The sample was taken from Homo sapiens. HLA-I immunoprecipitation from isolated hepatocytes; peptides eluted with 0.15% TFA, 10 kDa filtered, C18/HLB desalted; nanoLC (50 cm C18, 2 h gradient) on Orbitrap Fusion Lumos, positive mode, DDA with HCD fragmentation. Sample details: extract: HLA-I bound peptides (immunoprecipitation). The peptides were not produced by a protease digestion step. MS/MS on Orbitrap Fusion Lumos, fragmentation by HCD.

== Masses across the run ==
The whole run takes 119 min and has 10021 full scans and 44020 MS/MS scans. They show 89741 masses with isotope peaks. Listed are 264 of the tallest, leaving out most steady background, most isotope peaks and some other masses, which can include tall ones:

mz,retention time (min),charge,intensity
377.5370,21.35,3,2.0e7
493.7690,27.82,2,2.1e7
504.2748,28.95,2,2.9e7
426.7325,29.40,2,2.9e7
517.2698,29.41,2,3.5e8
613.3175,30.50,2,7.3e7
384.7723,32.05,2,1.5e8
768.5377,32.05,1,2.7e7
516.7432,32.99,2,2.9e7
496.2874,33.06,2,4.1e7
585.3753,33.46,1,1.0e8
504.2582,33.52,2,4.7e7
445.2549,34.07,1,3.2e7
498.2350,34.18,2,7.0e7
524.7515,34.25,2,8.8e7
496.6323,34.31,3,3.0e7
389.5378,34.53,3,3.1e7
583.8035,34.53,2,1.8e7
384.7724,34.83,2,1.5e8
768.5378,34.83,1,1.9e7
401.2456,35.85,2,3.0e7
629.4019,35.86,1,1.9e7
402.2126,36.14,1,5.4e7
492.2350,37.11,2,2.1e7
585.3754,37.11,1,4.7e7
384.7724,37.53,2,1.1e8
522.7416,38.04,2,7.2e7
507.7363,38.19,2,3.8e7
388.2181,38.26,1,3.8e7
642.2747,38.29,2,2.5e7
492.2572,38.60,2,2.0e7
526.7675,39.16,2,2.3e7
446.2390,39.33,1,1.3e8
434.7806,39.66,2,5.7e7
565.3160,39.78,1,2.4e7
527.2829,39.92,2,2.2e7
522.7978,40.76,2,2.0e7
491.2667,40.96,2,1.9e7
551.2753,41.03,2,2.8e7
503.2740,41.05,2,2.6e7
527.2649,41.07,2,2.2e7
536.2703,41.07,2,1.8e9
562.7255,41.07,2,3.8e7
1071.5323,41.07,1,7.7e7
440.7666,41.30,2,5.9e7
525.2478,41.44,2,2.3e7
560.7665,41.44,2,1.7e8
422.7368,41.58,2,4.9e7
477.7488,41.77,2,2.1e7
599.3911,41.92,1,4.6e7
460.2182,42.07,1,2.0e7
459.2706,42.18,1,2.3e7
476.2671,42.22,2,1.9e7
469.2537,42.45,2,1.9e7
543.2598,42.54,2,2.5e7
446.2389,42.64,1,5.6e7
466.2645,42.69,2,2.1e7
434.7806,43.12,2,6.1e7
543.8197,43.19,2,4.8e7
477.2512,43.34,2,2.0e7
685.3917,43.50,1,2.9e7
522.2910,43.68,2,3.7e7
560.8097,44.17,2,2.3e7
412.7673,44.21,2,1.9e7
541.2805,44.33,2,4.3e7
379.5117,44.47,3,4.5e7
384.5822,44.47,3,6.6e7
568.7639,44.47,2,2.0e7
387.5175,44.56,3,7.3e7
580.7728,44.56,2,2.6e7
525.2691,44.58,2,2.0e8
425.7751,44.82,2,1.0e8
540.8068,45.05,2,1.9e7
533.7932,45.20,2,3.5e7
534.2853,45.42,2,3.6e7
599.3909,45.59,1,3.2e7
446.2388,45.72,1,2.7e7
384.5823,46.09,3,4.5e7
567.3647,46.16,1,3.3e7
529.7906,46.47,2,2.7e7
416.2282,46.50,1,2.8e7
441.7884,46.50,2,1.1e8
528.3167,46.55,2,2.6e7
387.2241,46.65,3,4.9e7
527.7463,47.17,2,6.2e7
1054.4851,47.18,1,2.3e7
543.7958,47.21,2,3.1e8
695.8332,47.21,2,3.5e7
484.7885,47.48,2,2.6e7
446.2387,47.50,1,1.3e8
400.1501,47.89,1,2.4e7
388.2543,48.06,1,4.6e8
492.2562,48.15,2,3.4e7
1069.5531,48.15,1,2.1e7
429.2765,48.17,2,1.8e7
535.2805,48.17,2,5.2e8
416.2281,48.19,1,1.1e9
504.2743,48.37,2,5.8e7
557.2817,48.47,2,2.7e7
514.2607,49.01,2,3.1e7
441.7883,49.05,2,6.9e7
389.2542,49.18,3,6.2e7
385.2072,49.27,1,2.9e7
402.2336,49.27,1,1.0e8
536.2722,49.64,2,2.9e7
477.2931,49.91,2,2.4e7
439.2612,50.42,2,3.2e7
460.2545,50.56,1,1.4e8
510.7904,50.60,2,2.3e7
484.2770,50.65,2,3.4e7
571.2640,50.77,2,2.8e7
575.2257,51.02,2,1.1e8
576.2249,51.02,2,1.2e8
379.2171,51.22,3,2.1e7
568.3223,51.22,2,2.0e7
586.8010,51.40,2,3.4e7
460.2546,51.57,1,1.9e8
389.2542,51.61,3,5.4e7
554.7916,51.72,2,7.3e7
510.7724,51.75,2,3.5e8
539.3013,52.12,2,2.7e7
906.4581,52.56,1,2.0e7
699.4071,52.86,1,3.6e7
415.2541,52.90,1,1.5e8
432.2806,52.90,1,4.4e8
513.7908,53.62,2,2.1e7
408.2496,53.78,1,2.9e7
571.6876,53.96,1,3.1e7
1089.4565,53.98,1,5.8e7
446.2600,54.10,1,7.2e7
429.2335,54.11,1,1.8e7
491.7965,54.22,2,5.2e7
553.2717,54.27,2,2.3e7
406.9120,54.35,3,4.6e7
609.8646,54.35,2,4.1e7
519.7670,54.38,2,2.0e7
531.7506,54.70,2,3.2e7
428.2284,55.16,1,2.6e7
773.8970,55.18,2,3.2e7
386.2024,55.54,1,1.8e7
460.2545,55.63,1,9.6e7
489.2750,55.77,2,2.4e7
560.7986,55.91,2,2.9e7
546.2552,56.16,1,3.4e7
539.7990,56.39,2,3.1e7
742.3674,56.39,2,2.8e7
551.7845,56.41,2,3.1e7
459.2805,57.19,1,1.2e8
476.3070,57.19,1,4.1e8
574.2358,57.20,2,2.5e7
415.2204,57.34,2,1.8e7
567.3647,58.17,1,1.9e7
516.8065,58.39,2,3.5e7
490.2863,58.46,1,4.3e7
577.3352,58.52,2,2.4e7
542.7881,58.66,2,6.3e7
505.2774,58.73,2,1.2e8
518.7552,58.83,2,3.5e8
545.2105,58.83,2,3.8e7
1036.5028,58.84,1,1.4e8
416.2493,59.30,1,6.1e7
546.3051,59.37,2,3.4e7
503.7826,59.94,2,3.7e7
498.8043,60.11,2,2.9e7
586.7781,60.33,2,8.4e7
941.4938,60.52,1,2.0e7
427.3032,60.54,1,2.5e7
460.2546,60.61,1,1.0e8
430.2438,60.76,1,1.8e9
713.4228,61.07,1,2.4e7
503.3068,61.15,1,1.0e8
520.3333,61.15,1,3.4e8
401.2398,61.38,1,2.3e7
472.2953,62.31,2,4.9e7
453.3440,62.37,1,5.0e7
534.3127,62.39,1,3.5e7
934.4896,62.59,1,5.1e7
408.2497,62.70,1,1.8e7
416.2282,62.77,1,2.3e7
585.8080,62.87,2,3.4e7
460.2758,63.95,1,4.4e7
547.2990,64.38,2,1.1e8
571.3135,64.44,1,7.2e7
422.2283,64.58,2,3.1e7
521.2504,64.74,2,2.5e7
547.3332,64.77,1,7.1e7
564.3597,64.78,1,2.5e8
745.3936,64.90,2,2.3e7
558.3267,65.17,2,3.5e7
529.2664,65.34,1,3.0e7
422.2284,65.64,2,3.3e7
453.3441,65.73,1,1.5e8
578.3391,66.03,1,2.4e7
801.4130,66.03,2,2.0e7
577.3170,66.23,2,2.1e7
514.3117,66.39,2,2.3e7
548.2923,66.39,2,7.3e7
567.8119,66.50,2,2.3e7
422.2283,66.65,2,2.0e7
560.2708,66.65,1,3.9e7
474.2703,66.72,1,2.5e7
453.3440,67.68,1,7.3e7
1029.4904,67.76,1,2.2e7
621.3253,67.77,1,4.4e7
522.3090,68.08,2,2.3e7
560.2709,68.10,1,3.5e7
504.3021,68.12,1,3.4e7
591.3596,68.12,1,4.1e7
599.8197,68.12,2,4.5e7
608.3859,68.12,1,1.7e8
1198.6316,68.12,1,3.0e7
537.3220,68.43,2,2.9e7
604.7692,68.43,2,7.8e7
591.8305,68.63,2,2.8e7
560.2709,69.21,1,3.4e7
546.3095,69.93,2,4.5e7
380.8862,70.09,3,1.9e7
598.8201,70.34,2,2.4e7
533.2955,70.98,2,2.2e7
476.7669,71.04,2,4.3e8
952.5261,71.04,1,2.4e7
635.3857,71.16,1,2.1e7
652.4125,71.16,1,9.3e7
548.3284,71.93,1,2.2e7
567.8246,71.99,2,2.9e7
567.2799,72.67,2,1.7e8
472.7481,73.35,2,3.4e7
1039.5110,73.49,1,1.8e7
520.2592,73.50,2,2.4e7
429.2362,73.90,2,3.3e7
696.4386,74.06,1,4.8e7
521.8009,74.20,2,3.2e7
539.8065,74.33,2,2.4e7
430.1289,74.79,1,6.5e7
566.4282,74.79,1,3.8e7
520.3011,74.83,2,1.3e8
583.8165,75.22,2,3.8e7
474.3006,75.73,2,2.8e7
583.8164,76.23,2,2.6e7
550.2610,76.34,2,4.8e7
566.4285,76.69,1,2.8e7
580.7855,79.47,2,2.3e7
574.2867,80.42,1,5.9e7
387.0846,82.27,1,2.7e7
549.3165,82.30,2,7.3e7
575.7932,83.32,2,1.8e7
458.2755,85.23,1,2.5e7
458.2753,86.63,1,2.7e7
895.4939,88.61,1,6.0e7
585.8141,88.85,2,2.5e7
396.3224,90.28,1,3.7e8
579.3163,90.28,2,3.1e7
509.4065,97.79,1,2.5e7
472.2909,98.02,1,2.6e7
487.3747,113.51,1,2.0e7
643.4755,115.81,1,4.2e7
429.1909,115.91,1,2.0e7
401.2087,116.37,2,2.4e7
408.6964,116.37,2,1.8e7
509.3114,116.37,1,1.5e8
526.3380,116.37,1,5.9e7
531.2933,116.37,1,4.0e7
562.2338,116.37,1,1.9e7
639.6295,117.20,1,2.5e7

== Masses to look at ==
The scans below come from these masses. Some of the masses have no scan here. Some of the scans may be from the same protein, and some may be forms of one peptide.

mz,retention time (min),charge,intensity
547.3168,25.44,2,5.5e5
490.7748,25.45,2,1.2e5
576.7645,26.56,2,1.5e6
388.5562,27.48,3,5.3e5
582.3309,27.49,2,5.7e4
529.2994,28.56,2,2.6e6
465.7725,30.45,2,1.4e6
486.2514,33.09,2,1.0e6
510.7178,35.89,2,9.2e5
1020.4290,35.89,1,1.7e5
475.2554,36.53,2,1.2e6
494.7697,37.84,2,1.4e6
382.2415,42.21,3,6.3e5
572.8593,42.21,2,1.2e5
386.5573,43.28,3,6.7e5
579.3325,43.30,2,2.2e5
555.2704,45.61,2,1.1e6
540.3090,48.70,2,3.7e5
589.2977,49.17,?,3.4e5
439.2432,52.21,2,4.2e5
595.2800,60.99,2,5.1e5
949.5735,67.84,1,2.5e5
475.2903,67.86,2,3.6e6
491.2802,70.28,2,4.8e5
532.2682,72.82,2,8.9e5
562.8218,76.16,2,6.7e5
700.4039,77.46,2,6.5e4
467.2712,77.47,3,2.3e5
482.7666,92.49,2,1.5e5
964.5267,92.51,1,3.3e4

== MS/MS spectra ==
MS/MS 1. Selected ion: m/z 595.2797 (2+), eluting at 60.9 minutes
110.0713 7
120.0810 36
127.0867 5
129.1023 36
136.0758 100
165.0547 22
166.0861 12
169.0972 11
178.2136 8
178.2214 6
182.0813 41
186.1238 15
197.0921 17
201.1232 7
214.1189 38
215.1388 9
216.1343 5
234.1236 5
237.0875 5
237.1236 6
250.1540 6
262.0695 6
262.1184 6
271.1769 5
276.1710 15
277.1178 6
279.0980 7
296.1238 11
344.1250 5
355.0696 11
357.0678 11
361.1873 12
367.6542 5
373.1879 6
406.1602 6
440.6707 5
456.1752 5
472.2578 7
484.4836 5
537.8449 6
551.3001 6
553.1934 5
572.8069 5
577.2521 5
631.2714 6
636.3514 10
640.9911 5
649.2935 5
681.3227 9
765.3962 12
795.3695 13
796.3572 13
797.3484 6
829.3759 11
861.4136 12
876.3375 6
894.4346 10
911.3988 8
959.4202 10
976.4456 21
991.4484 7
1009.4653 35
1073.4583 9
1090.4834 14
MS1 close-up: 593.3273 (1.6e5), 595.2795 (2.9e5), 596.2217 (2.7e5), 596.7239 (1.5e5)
Match: VNFKFEENY
Probability correct: 99%
Could also be: none
From: Macrophage-expressed gene 1 protein (MPEG1, Q2M385)
Peaks accounted for:
120.0810,imm(F)
136.0758,imm(Y)
182.0813,y1
186.1238,a2
197.0921,b2-NH3
214.1189,b2
234.1236,int. NF-CO
262.1184,int. NF
276.1710,int. FK
277.1178,int. FE
279.0980,y2-NH3
296.1238,y2
361.1873,b3
406.1602,int. FEE
472.2578,b4-NH3
636.3514,b5
765.3962,b6
829.3759,y6
894.4346,b7
959.4202,y7-NH3
976.4456,y7
991.4484,b8-NH3
1073.4583,y8-NH3
1090.4834,y8

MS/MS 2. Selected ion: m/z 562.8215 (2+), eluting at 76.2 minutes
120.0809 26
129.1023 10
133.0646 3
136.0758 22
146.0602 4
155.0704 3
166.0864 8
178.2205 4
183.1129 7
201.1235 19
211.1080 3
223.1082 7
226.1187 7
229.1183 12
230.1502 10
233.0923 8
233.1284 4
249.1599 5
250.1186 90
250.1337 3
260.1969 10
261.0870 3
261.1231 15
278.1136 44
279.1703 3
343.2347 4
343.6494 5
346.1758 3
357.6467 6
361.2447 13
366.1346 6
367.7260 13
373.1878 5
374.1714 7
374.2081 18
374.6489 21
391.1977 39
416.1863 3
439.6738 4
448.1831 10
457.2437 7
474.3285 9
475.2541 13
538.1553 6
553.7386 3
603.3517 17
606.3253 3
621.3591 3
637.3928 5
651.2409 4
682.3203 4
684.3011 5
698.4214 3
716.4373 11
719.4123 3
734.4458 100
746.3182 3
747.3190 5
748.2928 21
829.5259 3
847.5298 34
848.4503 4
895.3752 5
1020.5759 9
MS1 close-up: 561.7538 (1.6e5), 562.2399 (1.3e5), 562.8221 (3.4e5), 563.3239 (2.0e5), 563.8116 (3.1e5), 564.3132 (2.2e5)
Match: NYIPYLTKL
Probability correct: 99%
Could also be: none
From: Sterile alpha motif domain-containing protein 9 (SAMD9, Q5K651)
Peaks accounted for:
136.0758,imm(Y)
230.1502,int. TK
233.1284,int. PY-CO
250.1186,a2
260.1969,y2
261.0870,b2-NH3
261.1231,int. PY
278.1136,b2
343.2347,y3-H2O
361.2447,y3
367.7260,y6++
373.1878,b3-H2O
374.1714,b3-NH3
374.2081,int. YIP
391.1977,b3
474.3285,y4
475.2541,int. PYLT
603.3517,int. PYLTK
637.3928,y5
716.4373,y6-H2O
734.4458,y6
829.5259,y7-H2O
847.5298,y7

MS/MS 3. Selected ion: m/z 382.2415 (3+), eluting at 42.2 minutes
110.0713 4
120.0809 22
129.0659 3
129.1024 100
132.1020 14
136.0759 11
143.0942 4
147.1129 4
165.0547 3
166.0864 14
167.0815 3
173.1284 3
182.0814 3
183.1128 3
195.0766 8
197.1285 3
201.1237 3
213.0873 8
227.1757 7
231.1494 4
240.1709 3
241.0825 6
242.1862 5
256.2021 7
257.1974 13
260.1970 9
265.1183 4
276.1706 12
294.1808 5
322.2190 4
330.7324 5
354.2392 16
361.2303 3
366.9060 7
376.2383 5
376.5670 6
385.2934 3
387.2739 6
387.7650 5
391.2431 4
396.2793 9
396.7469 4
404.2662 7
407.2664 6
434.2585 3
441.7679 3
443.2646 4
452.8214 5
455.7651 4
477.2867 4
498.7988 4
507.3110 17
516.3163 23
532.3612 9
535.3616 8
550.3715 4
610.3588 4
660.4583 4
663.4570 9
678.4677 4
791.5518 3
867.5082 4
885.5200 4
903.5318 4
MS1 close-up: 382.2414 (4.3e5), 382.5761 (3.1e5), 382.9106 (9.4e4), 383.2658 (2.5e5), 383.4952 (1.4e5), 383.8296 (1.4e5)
Match: (pyro)-QEIKKKFKL
Probability correct: 99%
Could also be: none
From: FYN-binding protein 1 (FYB1, O15117)
Peaks accounted for:
120.0809,imm(F)
132.1020,y1
213.0873,a2
241.0825,b2
242.1862,y2-H2O
260.1970,y2
376.2383,prec-H2O+++
376.5670,prec-NH3+++
385.2934,int. KKK
387.7650,y6-NH3++
396.2793,y6++
404.2662,int. KKF
407.2664,y3
434.2585,b7-H2O++
443.2646,b7++
452.8214,y7++
498.7988,b8-NH3++
507.3110,b8++
532.3612,int. KKKF
535.3616,y4
610.3588,b5
663.4570,y5
791.5518,y6
867.5082,b7-H2O
885.5200,b7

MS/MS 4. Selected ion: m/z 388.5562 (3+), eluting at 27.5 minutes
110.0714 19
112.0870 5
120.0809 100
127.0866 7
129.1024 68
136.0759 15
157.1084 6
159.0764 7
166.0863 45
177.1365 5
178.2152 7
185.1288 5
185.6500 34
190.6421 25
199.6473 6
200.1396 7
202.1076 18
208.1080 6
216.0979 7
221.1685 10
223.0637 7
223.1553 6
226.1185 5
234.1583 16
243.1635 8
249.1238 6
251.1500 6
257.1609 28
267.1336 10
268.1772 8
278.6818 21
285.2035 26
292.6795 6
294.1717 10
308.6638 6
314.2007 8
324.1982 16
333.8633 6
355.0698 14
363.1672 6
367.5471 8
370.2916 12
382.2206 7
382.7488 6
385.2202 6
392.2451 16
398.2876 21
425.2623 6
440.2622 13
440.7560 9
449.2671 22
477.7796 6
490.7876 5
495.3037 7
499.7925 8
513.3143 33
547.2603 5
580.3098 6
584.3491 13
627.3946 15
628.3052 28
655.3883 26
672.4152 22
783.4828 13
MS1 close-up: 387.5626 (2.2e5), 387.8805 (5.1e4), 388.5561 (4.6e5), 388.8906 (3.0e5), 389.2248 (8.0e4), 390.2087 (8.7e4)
Match: RKIDAAKNTF
Probability correct: 99%
Could also be: none
From: FYN-binding protein 1 (FYB1, O15117)
Peaks accounted for:
112.0870,imm(R-NH3)
120.0809,imm(F)
166.0863,y1
190.6421,b3-H2O++
199.6473,b3++
200.1396,int. AK
216.0979,int. NT
249.1238,y2-H2O
257.1609,b4++
267.1336,y2
268.1772,b2-NH3
285.2035,b2
292.6795,b5++
363.1672,y3-H2O
370.2916,a3
385.2202,int. AAKN
392.2451,b7++
398.2876,b3
440.2622,b8-H2O++
440.7560,b8-NH3++
449.2671,b8++
490.7876,b9-H2O++
495.3037,b4-H2O
499.7925,b9++
513.3143,b4
580.3098,y5
584.3491,b5
627.3946,a6
655.3883,b6
783.4828,b7

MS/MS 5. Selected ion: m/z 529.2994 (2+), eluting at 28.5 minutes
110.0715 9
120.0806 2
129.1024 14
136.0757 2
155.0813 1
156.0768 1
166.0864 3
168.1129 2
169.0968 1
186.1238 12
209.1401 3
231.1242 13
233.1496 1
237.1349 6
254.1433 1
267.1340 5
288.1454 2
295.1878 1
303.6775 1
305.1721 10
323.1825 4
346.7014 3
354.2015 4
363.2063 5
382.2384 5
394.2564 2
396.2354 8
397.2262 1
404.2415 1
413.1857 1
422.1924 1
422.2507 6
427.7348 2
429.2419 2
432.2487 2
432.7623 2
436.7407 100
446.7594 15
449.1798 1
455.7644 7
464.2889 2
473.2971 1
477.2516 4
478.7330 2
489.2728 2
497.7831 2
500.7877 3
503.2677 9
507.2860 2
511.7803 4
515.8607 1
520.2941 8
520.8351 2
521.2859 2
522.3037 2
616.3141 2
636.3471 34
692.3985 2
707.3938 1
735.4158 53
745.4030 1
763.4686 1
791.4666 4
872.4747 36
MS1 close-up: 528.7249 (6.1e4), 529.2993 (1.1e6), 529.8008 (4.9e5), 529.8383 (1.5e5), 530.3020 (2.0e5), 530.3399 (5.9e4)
Match: GKHVNRVTF
Probability correct: 99%
Could also be: none
From: Corticotropin-releasing factor-binding protein (CRHBP, P24387)
Peaks accounted for:
110.0715,imm(H)
120.0806,imm(F)
166.0864,y1
168.1129,b2-H2O
169.0968,b2-NH3
186.1238,b2
209.1401,int. HV-CO
237.1349,int. HV
267.1340,y2
295.1878,a3
305.1721,b3-H2O
323.1825,b3
346.7014,b6++
394.2564,a4
396.2354,b7++
404.2415,b4-H2O
422.2507,b4
427.7348,y7-H2O++
436.7407,y7++
446.7594,b8++
500.7877,y8++
520.2941,prec-H2O++
522.3037,y4
636.3471,y5
692.3985,b6
735.4158,y6
763.4686,a7
791.4666,b7
872.4747,y7

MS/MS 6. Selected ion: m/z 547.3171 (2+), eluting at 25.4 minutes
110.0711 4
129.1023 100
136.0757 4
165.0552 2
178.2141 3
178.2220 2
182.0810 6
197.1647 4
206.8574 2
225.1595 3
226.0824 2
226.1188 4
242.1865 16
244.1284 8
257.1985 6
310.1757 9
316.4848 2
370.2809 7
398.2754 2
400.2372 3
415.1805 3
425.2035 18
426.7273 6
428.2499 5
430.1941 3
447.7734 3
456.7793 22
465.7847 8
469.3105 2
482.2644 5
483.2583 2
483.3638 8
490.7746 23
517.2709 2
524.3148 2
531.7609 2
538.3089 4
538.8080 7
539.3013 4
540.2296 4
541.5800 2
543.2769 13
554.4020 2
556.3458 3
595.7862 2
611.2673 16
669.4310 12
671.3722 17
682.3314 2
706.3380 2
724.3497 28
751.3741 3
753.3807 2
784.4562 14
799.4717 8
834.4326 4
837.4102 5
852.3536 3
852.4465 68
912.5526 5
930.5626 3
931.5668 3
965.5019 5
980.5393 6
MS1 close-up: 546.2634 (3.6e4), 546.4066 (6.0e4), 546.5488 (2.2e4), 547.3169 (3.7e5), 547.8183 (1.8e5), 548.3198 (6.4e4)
Match: IKKIADDKY
Probability correct: 99%
Could also be: none
From: Endoplasmin (HSP90B1, P14625)
Peaks accounted for:
136.0757,imm(Y)
182.0810,y1
225.1595,b2-NH3
242.1865,b2
244.1284,int. DK
257.1985,int. KK
310.1757,y2
370.2809,b3
415.1805,int. IADD
425.2035,y3
426.7273,y7++
428.2499,int. KIAD
430.1941,int. ADDK
447.7734,b8-H2O++
456.7793,b8++
482.2644,y8-NH3++
483.3638,b4
490.7746,y8++
538.3089,prec-H2O++
538.8080,prec-NH3++
540.2296,y4
554.4020,b5
611.2673,y5
669.4310,b6
706.3380,y6-H2O
724.3497,y6
784.4562,b7
834.4326,y7-H2O
852.4465,y7
912.5526,b8
980.5393,y8

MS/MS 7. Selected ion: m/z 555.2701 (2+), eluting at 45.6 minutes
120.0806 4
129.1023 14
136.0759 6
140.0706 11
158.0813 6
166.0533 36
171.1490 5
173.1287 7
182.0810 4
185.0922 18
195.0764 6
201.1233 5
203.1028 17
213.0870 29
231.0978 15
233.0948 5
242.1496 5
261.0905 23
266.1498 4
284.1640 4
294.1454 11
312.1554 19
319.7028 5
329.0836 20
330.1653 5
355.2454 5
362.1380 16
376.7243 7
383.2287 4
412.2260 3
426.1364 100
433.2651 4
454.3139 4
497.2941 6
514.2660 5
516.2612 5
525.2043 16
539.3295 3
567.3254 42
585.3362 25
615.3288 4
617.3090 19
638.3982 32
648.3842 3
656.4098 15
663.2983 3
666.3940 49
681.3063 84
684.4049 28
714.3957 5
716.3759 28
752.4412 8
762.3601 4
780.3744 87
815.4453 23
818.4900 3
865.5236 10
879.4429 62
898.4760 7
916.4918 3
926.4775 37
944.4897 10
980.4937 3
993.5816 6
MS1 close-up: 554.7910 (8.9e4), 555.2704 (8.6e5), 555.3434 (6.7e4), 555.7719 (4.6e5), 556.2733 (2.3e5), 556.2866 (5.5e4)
Match: VSLERVMEM(ox)
Probability correct: 50%
Could also be: none
From: Tubulin polyglutamylase TTLL6 (TTLL6, Q8N841), if the peptide is right
Peaks accounted for:
166.0533,y1
173.1287,int. SL-CO
201.1233,int. SL
231.0978,y2-CH4SO
233.0948,int. ME-CO
261.0905,int. ME
284.1640,b5-H2O++
312.1554,int. SLE-H2O
330.1653,int. SLE
362.1380,y3-CH4SO
426.1364,y3
516.2612,int. ERVM
525.2043,y4
567.3254,b5-H2O
585.3362,b5
617.3090,y5-CH4SO
656.4098,a6
663.2983,y5-H2O
666.3940,b6-H2O
681.3063,y5
684.4049,b6
815.4453,b7
916.4918,a8
926.4775,b8-H2O
944.4897,b8

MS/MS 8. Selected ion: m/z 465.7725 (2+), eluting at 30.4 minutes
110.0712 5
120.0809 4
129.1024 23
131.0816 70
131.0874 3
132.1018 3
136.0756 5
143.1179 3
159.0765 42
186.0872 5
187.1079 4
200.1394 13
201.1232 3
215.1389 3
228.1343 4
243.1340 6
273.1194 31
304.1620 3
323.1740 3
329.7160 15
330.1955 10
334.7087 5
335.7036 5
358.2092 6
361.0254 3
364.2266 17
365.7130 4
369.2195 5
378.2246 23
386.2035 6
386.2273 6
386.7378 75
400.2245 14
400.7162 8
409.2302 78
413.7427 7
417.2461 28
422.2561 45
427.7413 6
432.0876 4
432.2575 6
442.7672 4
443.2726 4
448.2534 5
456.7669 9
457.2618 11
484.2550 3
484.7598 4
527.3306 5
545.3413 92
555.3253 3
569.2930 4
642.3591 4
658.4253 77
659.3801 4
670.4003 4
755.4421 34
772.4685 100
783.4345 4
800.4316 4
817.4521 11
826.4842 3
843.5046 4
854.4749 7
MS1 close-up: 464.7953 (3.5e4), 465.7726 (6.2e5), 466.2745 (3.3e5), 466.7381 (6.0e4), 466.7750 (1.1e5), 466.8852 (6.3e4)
Match: SANLKREL
Probability correct: 95%
Could also be: none
From: Corticotropin-releasing factor-binding protein (CRHBP, P24387)
Peaks accounted for:
131.0816,a2
132.1018,y1
159.0765,b2
186.0872,int. AN
200.1394,int. NL-CO
228.1343,int. NL
243.1340,y2-H2O
273.1194,b3
329.7160,y5++
335.7036,b6++
358.2092,a4
378.2246,y6-NH3++
386.2035,b4
386.7378,y6++
400.2245,b7++
413.7427,y7-NH3++
417.2461,y3
422.2561,y7++
456.7669,prec-H2O++
457.2618,prec-NH3++
527.3306,y4-H2O
545.3413,y4
658.4253,y5
670.4003,b6
755.4421,y6-NH3
772.4685,y6
826.4842,y7-NH3
843.5046,y7

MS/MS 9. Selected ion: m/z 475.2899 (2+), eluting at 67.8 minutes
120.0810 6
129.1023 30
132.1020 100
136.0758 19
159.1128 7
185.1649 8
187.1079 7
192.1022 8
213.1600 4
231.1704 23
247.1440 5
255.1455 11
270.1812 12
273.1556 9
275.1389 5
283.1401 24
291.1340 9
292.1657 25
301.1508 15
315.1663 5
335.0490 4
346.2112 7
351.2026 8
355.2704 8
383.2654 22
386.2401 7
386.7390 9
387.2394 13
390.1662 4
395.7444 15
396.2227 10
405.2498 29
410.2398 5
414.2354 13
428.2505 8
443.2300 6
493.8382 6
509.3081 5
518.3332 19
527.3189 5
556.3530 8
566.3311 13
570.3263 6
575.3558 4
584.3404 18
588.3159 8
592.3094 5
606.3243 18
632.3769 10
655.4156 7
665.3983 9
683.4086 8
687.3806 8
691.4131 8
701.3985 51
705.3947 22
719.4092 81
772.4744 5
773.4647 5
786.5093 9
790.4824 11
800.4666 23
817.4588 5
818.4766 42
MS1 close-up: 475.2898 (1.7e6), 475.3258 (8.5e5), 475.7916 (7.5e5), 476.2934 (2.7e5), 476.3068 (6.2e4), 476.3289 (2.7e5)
Match: YKILGGSVL
Probability correct: 99%
Could also be: none
From: Ubiquitin-like protein NEDD8 (NEDD8, Q15843)
Peaks accounted for:
132.1020,y1
136.0758,imm(Y)
159.1128,int. SV-CO
187.1079,int. SV
213.1600,y2-H2O
231.1704,y2
275.1389,b2-NH3
292.1657,b2
301.1508,int. GGSV
315.1663,int. LGGS
351.2026,b7-H2O++
355.2704,int. KIL
387.2394,b3-H2O
405.2498,b3
414.2354,y5-H2O
518.3332,b4
527.3189,y6-H2O
575.3558,b5
632.3769,b6
691.4131,a7
701.3985,b7-H2O
719.4092,b7
786.5093,y8
790.4824,a8
800.4666,b8-H2O
818.4766,b8

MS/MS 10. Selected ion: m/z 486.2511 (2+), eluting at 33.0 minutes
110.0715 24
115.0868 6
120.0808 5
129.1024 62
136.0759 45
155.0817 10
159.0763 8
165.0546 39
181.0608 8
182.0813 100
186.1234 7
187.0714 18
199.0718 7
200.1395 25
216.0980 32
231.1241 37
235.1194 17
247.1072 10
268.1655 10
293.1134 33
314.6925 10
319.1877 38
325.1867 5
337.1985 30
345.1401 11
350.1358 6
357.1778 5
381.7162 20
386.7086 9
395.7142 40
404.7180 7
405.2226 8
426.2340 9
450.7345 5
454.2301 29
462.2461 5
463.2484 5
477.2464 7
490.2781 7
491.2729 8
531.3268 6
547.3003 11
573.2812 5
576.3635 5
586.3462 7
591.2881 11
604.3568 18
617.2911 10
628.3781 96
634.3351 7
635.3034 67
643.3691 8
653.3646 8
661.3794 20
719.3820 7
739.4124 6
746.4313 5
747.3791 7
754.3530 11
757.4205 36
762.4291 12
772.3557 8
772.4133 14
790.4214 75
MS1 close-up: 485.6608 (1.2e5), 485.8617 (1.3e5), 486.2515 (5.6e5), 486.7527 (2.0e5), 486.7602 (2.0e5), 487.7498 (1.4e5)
Match: AKHPGLGEY
Probability correct: 99%
Could also be: none
From: Transmembrane protein 141 (TMEM141, Q96I45)
Peaks accounted for:
110.0715,imm(H)
136.0759,imm(Y)
155.0817,int. PG
159.0763,int. GE-CO
182.0813,y1
187.0714,int. GE
200.1395,b2
235.1194,int. HP
268.1655,int. PGL
293.1134,y2-H2O
319.1877,b3-H2O
325.1867,int. PGLG
337.1985,b3
350.1358,y3-H2O
357.1778,int. GLGE
386.7086,b8-H2O++
395.7142,b8++
405.2226,int. HPGL
450.7345,y8++
454.2301,int. PGLGE
477.2464,prec-H2O++
491.2729,b5
576.3635,a6
586.3462,b6-H2O
604.3568,b6
617.2911,y6-H2O
635.3034,y6
643.3691,b7-H2O
661.3794,b7
754.3530,y7-H2O
762.4291,a8
772.3557,y7
772.4133,b8-H2O
790.4214,b8

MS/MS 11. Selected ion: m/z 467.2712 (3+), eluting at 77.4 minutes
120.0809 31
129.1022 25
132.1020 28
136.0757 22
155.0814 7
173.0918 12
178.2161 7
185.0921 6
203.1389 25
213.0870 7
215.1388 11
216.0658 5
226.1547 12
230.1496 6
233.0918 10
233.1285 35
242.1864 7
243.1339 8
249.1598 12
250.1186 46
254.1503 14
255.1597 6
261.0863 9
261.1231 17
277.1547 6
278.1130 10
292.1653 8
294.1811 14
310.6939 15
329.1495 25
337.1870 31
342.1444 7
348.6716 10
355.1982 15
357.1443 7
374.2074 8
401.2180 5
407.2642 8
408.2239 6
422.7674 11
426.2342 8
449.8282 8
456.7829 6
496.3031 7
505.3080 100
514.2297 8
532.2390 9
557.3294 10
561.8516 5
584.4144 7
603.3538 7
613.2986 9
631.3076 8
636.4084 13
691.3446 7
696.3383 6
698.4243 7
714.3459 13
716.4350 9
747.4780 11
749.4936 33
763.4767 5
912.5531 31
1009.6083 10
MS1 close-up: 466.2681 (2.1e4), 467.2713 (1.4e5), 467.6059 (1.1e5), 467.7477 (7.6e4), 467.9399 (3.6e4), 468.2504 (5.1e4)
Compared with scan 2, the neutral mass is about 275.16 Da heavier. Shared peaks include scan 2's b2. Shifted by that mass, divided by the ion's charge: scan 2's y3 to 636.4084 (y5 here), y4 to 749.4936 (y6 here), y5 to 912.5531 (y7 here), y6 to 1009.6083 (y8 here), y6++ to 505.3080 (y8++ here).
Match: NYIPYLTKLKF
Probability correct: 99%
Could also be: none
From: Sterile alpha motif domain-containing protein 9 (SAMD9, Q5K651)
Peaks accounted for:
120.0809,imm(F)
136.0757,imm(Y)
250.1186,a2
261.0863,b2-NH3
277.1547,y2-NH3
278.1130,b2
294.1811,y2
374.2074,int. YIP
407.2642,y3
456.7829,y7++
496.3031,y8-H2O++
505.3080,y8++
561.8516,y9++
603.3538,int. PYLTK
636.4084,y5
716.4350,int. PYLTKL
749.4936,y6
912.5531,y7
1009.6083,y8

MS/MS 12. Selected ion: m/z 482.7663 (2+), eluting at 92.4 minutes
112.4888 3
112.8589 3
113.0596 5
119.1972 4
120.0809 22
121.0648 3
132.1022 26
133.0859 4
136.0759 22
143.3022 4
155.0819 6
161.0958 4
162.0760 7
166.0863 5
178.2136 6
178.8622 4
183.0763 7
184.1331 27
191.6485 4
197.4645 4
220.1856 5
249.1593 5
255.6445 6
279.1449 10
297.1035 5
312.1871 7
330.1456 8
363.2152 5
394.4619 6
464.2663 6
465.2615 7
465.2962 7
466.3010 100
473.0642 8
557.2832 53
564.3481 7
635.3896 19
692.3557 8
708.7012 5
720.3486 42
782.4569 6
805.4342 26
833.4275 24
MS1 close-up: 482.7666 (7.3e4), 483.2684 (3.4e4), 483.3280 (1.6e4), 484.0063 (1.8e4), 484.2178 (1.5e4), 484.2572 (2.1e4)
Match: (pyro)-QAFARYLL
Probability correct: 99%
Could also be: none
From: Interferon regulatory factor 9 (IRF9, Q00978)
Peaks accounted for:
120.0809,imm(F)
132.1022,y1
136.0759,imm(Y)
155.0819,a2
183.0763,b2
279.1449,b5++
330.1456,b3
557.2832,b5
564.3481,y4
635.3896,y5
692.3557,a6
720.3486,b6
782.4569,y6
805.4342,a7
833.4275,b7

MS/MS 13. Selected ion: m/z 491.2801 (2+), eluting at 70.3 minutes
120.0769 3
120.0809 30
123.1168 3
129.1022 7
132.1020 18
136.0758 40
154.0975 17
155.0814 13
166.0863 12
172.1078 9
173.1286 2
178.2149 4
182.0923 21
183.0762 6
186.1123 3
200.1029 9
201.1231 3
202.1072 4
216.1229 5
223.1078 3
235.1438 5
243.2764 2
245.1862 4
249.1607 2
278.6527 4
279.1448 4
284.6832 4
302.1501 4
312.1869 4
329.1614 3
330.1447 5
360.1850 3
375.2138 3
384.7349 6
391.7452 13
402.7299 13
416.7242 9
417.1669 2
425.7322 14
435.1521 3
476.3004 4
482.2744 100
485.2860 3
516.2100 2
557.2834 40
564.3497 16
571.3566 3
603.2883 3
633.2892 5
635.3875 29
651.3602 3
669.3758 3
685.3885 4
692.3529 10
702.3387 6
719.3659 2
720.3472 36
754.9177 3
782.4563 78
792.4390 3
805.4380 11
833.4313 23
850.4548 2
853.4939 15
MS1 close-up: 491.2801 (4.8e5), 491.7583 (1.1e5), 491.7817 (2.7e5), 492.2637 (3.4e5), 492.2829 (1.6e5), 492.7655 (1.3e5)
Compared with scan 12, the neutral mass is about 17.03 Da heavier. Recurring here: scan 12's y1, y4, y5 and y6. Shifted by that mass: that scan's b2 to 200.1029, b7 to 850.4548.
Match: QAFARYLL
Probability correct: 99%
Could also be: none
From: Interferon regulatory factor 9 (IRF9, Q00978)
Peaks accounted for:
120.0809,imm(F)
132.1020,y1
136.0758,imm(Y)
172.1078,a2
182.0923,b2-H2O
183.0762,b2-NH3
200.1029,b2
245.1862,y2
278.6527,b5-H2O++
279.1448,b5-NH3++
329.1614,b3-H2O
330.1447,b3-NH3
360.1850,b6-H2O++
375.2138,int. FAR
416.7242,b7-H2O++
425.7322,b7++
482.2744,prec-H2O++
557.2834,b5-NH3
564.3497,y4
635.3875,y5
719.3659,b6-H2O
720.3472,b6-NH3
782.4563,y6
833.4313,b7-NH3
850.4548,b7
853.4939,y7

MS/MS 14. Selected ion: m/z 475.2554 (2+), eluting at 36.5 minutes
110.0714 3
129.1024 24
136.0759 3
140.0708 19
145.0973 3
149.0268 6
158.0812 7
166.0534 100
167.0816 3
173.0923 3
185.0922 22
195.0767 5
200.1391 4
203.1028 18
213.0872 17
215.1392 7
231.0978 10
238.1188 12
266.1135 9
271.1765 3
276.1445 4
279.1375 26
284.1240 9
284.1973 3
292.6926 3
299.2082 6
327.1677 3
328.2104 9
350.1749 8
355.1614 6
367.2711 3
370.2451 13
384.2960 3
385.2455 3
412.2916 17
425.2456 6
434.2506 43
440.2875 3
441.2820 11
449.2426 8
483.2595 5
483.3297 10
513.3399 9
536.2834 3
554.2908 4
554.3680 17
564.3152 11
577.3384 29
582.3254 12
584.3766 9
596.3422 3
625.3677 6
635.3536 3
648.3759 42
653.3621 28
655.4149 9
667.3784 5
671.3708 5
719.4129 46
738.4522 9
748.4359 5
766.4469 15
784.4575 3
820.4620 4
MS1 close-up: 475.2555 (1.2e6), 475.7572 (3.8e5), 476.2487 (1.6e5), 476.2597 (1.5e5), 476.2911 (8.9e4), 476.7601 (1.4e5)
Match: ETAAKVALM(ox)
Probability correct: 99%
Could also be: none
From: AN1-type zinc finger protein 1 (ZFAND1, Q8TCF1)
Peaks accounted for:
145.0973,int. TA-CO
166.0534,y1
173.0923,int. TA
200.1391,int. AK
203.1028,a2
213.0872,b2-H2O
215.1392,y2-CH4SO
231.0978,b2
271.1765,int. AAK
279.1375,y2
284.1240,b3-H2O
284.1973,int. VAL
299.2082,int. AKV
350.1749,y3
355.1614,b4-H2O
370.2451,int. AAKV
385.2455,y4-CH4SO
412.2916,int. KVAL
449.2426,y4
483.2595,b5-H2O
513.3399,y5-CH4SO
577.3384,y5
582.3254,b6-H2O
584.3766,y6-CH4SO
648.3759,y6
653.3621,b7-H2O
655.4149,y7-CH4SO
671.3708,b7
719.4129,y7
766.4469,b8-H2O
784.4575,b8
820.4620,y8

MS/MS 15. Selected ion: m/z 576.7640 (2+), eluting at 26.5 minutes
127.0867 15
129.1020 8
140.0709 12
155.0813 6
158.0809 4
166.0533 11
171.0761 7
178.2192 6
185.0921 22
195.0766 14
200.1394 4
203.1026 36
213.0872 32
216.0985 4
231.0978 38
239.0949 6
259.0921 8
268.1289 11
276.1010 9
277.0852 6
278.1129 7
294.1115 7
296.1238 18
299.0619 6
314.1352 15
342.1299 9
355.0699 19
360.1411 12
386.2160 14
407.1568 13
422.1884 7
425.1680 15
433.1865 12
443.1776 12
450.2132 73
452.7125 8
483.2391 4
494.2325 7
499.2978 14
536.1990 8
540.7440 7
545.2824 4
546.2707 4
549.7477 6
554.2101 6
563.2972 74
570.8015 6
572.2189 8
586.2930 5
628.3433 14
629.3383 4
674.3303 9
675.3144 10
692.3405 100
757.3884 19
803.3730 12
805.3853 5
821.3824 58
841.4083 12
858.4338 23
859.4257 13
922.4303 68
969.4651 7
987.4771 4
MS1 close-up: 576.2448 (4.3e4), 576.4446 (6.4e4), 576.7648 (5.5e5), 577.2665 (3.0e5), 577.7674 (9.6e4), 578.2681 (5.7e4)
Match: ETTEEIRQM(ox)
Probability correct: 99%
Could also be: none
From: Short-chain dehydrogenase/reductase 3 (DHRS3, O75911)
Peaks accounted for:
166.0533,y1
203.1026,a2
213.0872,b2-H2O
231.0978,b2
259.0921,int. EE
276.1010,y2-H2O
277.0852,y2-NH3
294.1115,y2
314.1352,b3-H2O
342.1299,int. TEE-H2O
360.1411,int. TEE
386.2160,y3-CH4SO
433.1865,y3-NH3
443.1776,b4-H2O
450.2132,y3
452.7125,y7-H2O++
499.2978,y4-CH4SO
546.2707,y4-NH3
563.2972,y4
572.2189,b5-H2O
628.3433,y5-CH4SO
674.3303,y5-H2O
675.3144,y5-NH3
692.3405,y5
757.3884,y6-CH4SO
803.3730,y6-H2O
821.3824,y6
841.4083,b7-H2O
858.4338,y7-CH4SO
922.4303,y7
969.4651,b8-H2O
987.4771,b8

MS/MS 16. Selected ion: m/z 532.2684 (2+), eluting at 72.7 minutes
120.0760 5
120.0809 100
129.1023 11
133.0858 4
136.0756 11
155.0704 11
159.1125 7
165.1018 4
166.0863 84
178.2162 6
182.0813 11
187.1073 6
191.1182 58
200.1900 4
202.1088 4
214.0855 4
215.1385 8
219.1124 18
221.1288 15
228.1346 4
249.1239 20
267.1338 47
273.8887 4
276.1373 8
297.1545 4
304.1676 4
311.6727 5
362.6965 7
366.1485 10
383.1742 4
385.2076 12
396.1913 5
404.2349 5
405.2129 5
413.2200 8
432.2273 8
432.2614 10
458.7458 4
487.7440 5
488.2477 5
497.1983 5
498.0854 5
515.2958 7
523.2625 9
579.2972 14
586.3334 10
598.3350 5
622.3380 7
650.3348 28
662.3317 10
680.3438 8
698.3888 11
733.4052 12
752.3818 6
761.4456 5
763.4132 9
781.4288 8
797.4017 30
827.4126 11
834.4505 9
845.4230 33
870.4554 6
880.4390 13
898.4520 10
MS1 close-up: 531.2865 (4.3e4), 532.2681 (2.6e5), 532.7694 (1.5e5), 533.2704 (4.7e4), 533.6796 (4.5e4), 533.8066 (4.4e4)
Match: AFM(ox)KGVFTF
Probability correct: 99%
Could also be: none
From: Transmembrane protein 141 (TMEM141, Q96I45)
Peaks accounted for:
120.0809,imm(F)
166.0863,y1
191.1182,a2
219.1124,b2
249.1239,y2-H2O
267.1338,y2
276.1373,b5++
304.1676,int. GVF
366.1485,b3
396.1913,y3-H2O
405.2129,int. GVFT
432.2273,int. M(ox)KGV
432.2614,int. KGVF
487.7440,y8-H2O++
488.2477,y8-H2O++ iso1
523.2625,prec-H2O++
586.3334,b6-CH4SO
622.3380,a6
650.3348,b6
698.3888,y6
733.4052,b7-CH4SO
781.4288,y7-CH4SO
797.4017,b7
827.4126,y7-H2O
834.4505,b8-CH4SO
845.4230,y7
870.4554,a8
880.4390,b8-H2O
898.4520,b8

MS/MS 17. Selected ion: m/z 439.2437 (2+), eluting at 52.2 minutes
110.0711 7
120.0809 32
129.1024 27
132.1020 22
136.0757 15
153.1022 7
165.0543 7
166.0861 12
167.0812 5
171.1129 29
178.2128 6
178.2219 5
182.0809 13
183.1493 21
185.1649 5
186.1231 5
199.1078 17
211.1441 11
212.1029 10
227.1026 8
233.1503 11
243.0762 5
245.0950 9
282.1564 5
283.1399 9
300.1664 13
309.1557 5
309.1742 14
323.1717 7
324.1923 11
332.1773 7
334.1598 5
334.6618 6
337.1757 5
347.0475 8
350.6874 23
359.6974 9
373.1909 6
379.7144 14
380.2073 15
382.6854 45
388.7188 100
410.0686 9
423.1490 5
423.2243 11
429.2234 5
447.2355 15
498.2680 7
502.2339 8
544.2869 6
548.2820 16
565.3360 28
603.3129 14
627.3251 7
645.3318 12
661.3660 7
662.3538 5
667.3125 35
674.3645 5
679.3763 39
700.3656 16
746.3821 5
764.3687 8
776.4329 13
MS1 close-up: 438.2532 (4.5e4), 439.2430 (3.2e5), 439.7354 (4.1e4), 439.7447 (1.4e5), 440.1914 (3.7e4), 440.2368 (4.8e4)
Match: TPNGKFTL
Probability correct: 99%
Could also be: none
From: Corticotropin-releasing factor-binding protein (CRHBP, P24387)
Peaks accounted for:
120.0809,imm(F)
132.1020,y1
171.1129,a2
186.1231,int. GK
199.1078,b2
212.1029,int. PN
233.1503,y2
300.1664,int. NGK
323.1717,b6++
379.7144,y7-H2O++
380.2073,y7-NH3++
388.7188,y7++
447.2355,int. NGKF
498.2680,b5
544.2869,int. PNGKF
565.3360,y5
627.3251,b6-H2O
645.3318,b6
661.3660,y6-H2O
662.3538,y6-NH3
679.3763,y6
746.3821,b7
776.4329,y7

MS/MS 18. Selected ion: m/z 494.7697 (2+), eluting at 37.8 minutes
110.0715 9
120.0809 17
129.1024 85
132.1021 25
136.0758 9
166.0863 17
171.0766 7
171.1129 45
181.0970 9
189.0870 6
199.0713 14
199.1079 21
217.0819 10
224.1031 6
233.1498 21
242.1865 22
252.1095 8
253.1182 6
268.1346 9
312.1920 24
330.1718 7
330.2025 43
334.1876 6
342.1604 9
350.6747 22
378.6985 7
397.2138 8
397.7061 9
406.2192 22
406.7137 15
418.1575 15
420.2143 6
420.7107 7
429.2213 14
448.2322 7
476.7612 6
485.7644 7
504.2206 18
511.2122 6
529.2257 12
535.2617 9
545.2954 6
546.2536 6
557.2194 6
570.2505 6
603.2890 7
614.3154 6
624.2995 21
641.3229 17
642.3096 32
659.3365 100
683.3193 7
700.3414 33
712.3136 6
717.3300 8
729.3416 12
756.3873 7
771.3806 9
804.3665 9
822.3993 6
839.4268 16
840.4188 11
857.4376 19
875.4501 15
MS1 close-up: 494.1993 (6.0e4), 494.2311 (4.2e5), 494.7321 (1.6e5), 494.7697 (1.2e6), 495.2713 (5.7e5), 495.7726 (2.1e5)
Match: IKTDSNPTL
Probability correct: 99%
Could also be: none
From: F-box only protein 11 (FBXO11, Q86XK2)
Peaks accounted for:
132.1021,y1
171.1129,int. PT-CO
181.0970,int. PT-H2O
189.0870,int. TD-CO
199.0713,int. TD-H2O
199.1079,int. PT
217.0819,int. TD
233.1498,y2
242.1865,b2
312.1920,y3-H2O
330.1718,b6++
330.2025,y3
378.6985,b7++
418.1575,int. TDSN
420.2143,b8-H2O++
420.7107,b8-NH3++
429.2213,b8++
485.7644,prec-H2O++
545.2954,b5
641.3229,b6-H2O
642.3096,b6-NH3
659.3365,b6
729.3416,y7-H2O
756.3873,b7
839.4268,b8-H2O
840.4188,b8-NH3
857.4376,b8
875.4501,y8

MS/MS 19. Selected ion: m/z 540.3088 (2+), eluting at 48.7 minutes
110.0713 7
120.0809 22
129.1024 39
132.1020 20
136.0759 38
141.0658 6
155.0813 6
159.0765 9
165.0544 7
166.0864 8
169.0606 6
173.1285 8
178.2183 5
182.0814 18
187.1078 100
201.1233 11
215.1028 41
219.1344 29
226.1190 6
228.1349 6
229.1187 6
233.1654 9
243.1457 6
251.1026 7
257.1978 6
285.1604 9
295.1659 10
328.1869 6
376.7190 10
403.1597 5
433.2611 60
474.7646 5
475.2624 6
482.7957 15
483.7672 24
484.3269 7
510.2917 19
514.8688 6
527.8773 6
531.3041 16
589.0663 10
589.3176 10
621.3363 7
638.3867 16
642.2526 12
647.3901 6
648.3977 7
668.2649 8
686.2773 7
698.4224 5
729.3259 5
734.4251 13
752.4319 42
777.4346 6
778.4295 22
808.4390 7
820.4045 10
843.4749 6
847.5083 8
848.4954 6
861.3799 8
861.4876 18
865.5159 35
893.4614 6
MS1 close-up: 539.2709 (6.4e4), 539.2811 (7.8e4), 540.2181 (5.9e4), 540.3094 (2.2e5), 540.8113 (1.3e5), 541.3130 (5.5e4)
Match: DVLNKKYSL
Probability correct: 99%
Could also be: none
From: Gamma-tubulin complex component 3 (TUBGCP3, Q96CW5)
Peaks accounted for:
132.1020,y1
136.0759,imm(Y)
187.1078,a2
201.1233,y2-H2O
215.1028,b2
219.1344,y2
228.1349,int. LN
243.1457,int. NK
251.1026,int. YS
257.1978,int. KK
328.1869,b3
376.7190,y6++
433.2611,y7++
474.7646,b8++
482.7957,y8++
484.3269,int. LNKK
510.2917,y4
531.3041,prec-H2O++
638.3867,y5
698.4224,b6
734.4251,y6-H2O
752.4319,y6
843.4749,b7-H2O
847.5083,y7-H2O
848.4954,y7-NH3
861.4876,b7
865.5159,y7

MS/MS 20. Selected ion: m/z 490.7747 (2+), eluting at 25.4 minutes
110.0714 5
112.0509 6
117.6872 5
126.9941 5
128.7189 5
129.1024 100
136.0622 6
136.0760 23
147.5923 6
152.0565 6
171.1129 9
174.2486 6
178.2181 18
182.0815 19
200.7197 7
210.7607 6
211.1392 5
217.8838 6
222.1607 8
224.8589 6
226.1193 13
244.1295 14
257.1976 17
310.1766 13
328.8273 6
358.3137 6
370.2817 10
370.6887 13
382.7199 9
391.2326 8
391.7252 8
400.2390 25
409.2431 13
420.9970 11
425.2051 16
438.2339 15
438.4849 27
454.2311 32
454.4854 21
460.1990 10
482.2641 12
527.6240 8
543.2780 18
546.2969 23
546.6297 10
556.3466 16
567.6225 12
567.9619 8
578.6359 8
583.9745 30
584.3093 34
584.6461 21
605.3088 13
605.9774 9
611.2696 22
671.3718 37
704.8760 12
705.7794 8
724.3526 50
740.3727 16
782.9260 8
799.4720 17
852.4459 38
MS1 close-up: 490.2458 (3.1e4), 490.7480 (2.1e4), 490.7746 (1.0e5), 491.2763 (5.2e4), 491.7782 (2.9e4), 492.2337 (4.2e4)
Against scan 6, the neutral mass is about 113.08 Da lighter. Recurring here: scan 6's y1, y2, y3, y5, y6 and y7. Moved by the same mass: scan 6's b3 to 257.1976 (b2 here), b4 to 370.2817 (b3 here), b6 to 556.3466 (b5 here), b7 to 671.3718 (b6 here), b8 to 799.4720 (b7 here).
Match: KKIADDKY
Probability correct: 99%
Could also be: none
From: Endoplasmin (HSP90B1, P14625)
Peaks accounted for:
136.0760,imm(Y)
182.0815,y1
257.1976,b2
310.1766,y2
370.2817,b3
391.2326,b7-H2O++
391.7252,b7-NH3++
400.2390,b7++
425.2051,y3
482.2641,prec-NH3++
556.3466,b5
611.2696,y5
671.3718,b6
724.3526,y6
799.4720,b7
852.4459,y7

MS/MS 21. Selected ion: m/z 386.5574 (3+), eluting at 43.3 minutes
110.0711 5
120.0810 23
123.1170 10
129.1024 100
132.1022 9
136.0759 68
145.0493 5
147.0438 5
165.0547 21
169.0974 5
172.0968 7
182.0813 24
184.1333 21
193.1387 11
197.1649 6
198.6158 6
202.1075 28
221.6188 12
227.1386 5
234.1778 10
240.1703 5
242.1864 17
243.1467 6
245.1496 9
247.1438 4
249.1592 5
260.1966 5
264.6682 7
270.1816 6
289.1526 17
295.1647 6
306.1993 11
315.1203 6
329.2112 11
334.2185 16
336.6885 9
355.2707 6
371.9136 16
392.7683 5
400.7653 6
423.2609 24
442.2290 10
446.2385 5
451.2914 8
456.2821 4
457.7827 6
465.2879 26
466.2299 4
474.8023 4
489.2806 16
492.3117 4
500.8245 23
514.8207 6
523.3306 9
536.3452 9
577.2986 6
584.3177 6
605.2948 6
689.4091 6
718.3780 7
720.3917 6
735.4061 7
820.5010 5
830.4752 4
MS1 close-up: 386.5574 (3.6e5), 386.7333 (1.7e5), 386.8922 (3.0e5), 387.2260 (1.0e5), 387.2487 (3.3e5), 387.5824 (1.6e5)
Match: KKSDYIKLY
Probability correct: 99%
Could also be: none
From: Endoplasmin (HSP90B1, P14625) (or a close relative)
Peaks accounted for:
129.1024,b2++
136.0759,imm(Y)
182.0813,y1
221.6188,b4-NH3++
240.1703,b2-NH3
295.1647,y2
355.2707,int. IKL
423.2609,y3
442.2290,b4-NH3
536.3452,y4
605.2948,b5-NH3
718.3780,b6-NH3
735.4061,b6

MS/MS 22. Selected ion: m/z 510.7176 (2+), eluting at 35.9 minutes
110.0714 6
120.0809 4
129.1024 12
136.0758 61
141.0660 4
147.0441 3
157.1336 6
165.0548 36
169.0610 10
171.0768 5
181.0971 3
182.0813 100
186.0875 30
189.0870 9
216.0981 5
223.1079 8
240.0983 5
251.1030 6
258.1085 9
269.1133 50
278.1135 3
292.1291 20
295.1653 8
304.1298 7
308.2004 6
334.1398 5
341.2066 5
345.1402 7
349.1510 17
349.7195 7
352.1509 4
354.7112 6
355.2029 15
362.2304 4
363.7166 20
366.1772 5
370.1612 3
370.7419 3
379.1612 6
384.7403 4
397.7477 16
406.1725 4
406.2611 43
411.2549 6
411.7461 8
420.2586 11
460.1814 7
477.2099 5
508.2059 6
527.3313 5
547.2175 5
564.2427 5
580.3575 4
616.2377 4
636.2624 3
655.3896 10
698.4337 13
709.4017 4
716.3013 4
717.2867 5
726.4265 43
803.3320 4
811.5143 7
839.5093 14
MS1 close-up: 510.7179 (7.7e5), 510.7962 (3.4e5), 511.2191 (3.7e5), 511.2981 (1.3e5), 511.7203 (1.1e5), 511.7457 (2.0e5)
Match: ANYQSSTSY
Probability correct: 99%
Could also be: none
From: Macrophage-expressed gene 1 protein (MPEG1, Q2M385)
Peaks accounted for:
136.0758,imm(Y)
169.0610,b2-NH3
182.0813,y1
186.0875,b2
251.1030,y2-H2O
269.1133,y2
349.1510,b3
352.1509,y3-H2O
370.1612,y3
379.1612,int. YQS
406.1725,int. NYQ
460.1814,b4-NH3
477.2099,b4
547.2175,b5-NH3
564.2427,b5

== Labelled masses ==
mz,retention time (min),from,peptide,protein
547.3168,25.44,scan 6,IKKIADDKY,HSP90B1
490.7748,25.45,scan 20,KKIADDKY,HSP90B1
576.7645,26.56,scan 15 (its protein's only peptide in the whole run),ETTEEIRQM(ox),DHRS3 (rests on one peptide)
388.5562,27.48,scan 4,RKIDAAKNTF,FYB1
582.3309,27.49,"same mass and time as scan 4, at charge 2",RKIDAAKNTF,FYB1
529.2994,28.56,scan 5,GKHVNRVTF,CRHBP
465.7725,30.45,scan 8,SANLKREL,CRHBP
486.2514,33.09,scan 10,AKHPGLGEY,TMEM141
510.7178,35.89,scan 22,ANYQSSTSY,MPEG1
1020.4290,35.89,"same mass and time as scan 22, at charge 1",ANYQSSTSY,MPEG1
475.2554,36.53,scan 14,ETAAKVALM(ox),ZFAND1
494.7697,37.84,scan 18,IKTDSNPTL,FBXO11
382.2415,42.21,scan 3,(pyro)-QEIKKKFKL,FYB1
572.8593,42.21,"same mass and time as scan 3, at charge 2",(pyro)-QEIKKKFKL,FYB1
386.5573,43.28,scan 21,KKSDYIKLY,HSP90B1 (or a close relative)
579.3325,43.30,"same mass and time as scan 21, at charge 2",KKSDYIKLY,HSP90B1 (or a close relative)
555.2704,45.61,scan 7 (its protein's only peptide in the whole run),VSLERVMEM(ox) (uncertain),"TTLL6, if the peptide is right (rests on one peptide)"
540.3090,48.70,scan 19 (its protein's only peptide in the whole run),DVLNKKYSL,TUBGCP3 (rests on one peptide)
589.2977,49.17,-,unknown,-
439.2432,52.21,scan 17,TPNGKFTL,CRHBP
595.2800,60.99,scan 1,VNFKFEENY,MPEG1
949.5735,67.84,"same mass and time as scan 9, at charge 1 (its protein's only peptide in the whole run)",YKILGGSVL,NEDD8 (rests on one peptide)
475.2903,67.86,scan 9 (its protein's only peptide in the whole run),YKILGGSVL,NEDD8 (rests on one peptide)
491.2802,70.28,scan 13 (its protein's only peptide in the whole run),QAFARYLL,IRF9 (rests on one peptide)
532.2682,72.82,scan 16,AFM(ox)KGVFTF,TMEM141
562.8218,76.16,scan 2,NYIPYLTKL,SAMD9
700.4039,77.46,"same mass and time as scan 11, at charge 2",NYIPYLTKLKF,SAMD9
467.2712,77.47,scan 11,NYIPYLTKLKF,SAMD9
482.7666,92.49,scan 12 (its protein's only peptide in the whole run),(pyro)-QAFARYLL,IRF9 (rests on one peptide)
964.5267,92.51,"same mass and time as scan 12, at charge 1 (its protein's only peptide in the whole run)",(pyro)-QAFARYLL,IRF9 (rests on one peptide)

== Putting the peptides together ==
- Scans 1 and 22: 2 peptides of Macrophage-expressed gene 1 protein (MPEG1, Q2M385). These scans cover residues 105-113 and 248-256 of its 716 residues.
- Scans 2 and 11: 2 peptides of Sterile alpha motif domain-containing protein 9 (SAMD9, Q5K651). These scans cover residues 1252-1262 of its 1589 residues.
- Scans 3 and 4: 2 peptides of FYN-binding protein 1 (FYB1, O15117). These scans cover residues 286-295 and 498-506 of its 783 residues.
- Scans 5, 8 and 17: 3 peptides of Corticotropin-releasing factor-binding protein (CRHBP, P24387). These scans cover residues 41-48, 189-196 and 288-296 of its 322 residues.
- Scans 6, 20 and 21: 3 peptides of Endoplasmin (HSP90B1, P14625). These scans cover residues 404-412 and 472-480 of its 803 residues. 1 of the peptides could also come from a close relative.
- Scans 10 and 16: 2 peptides of Transmembrane protein 141 (TMEM141, Q96I45). These scans cover residues 15-23 and 30-38 of its 108 residues.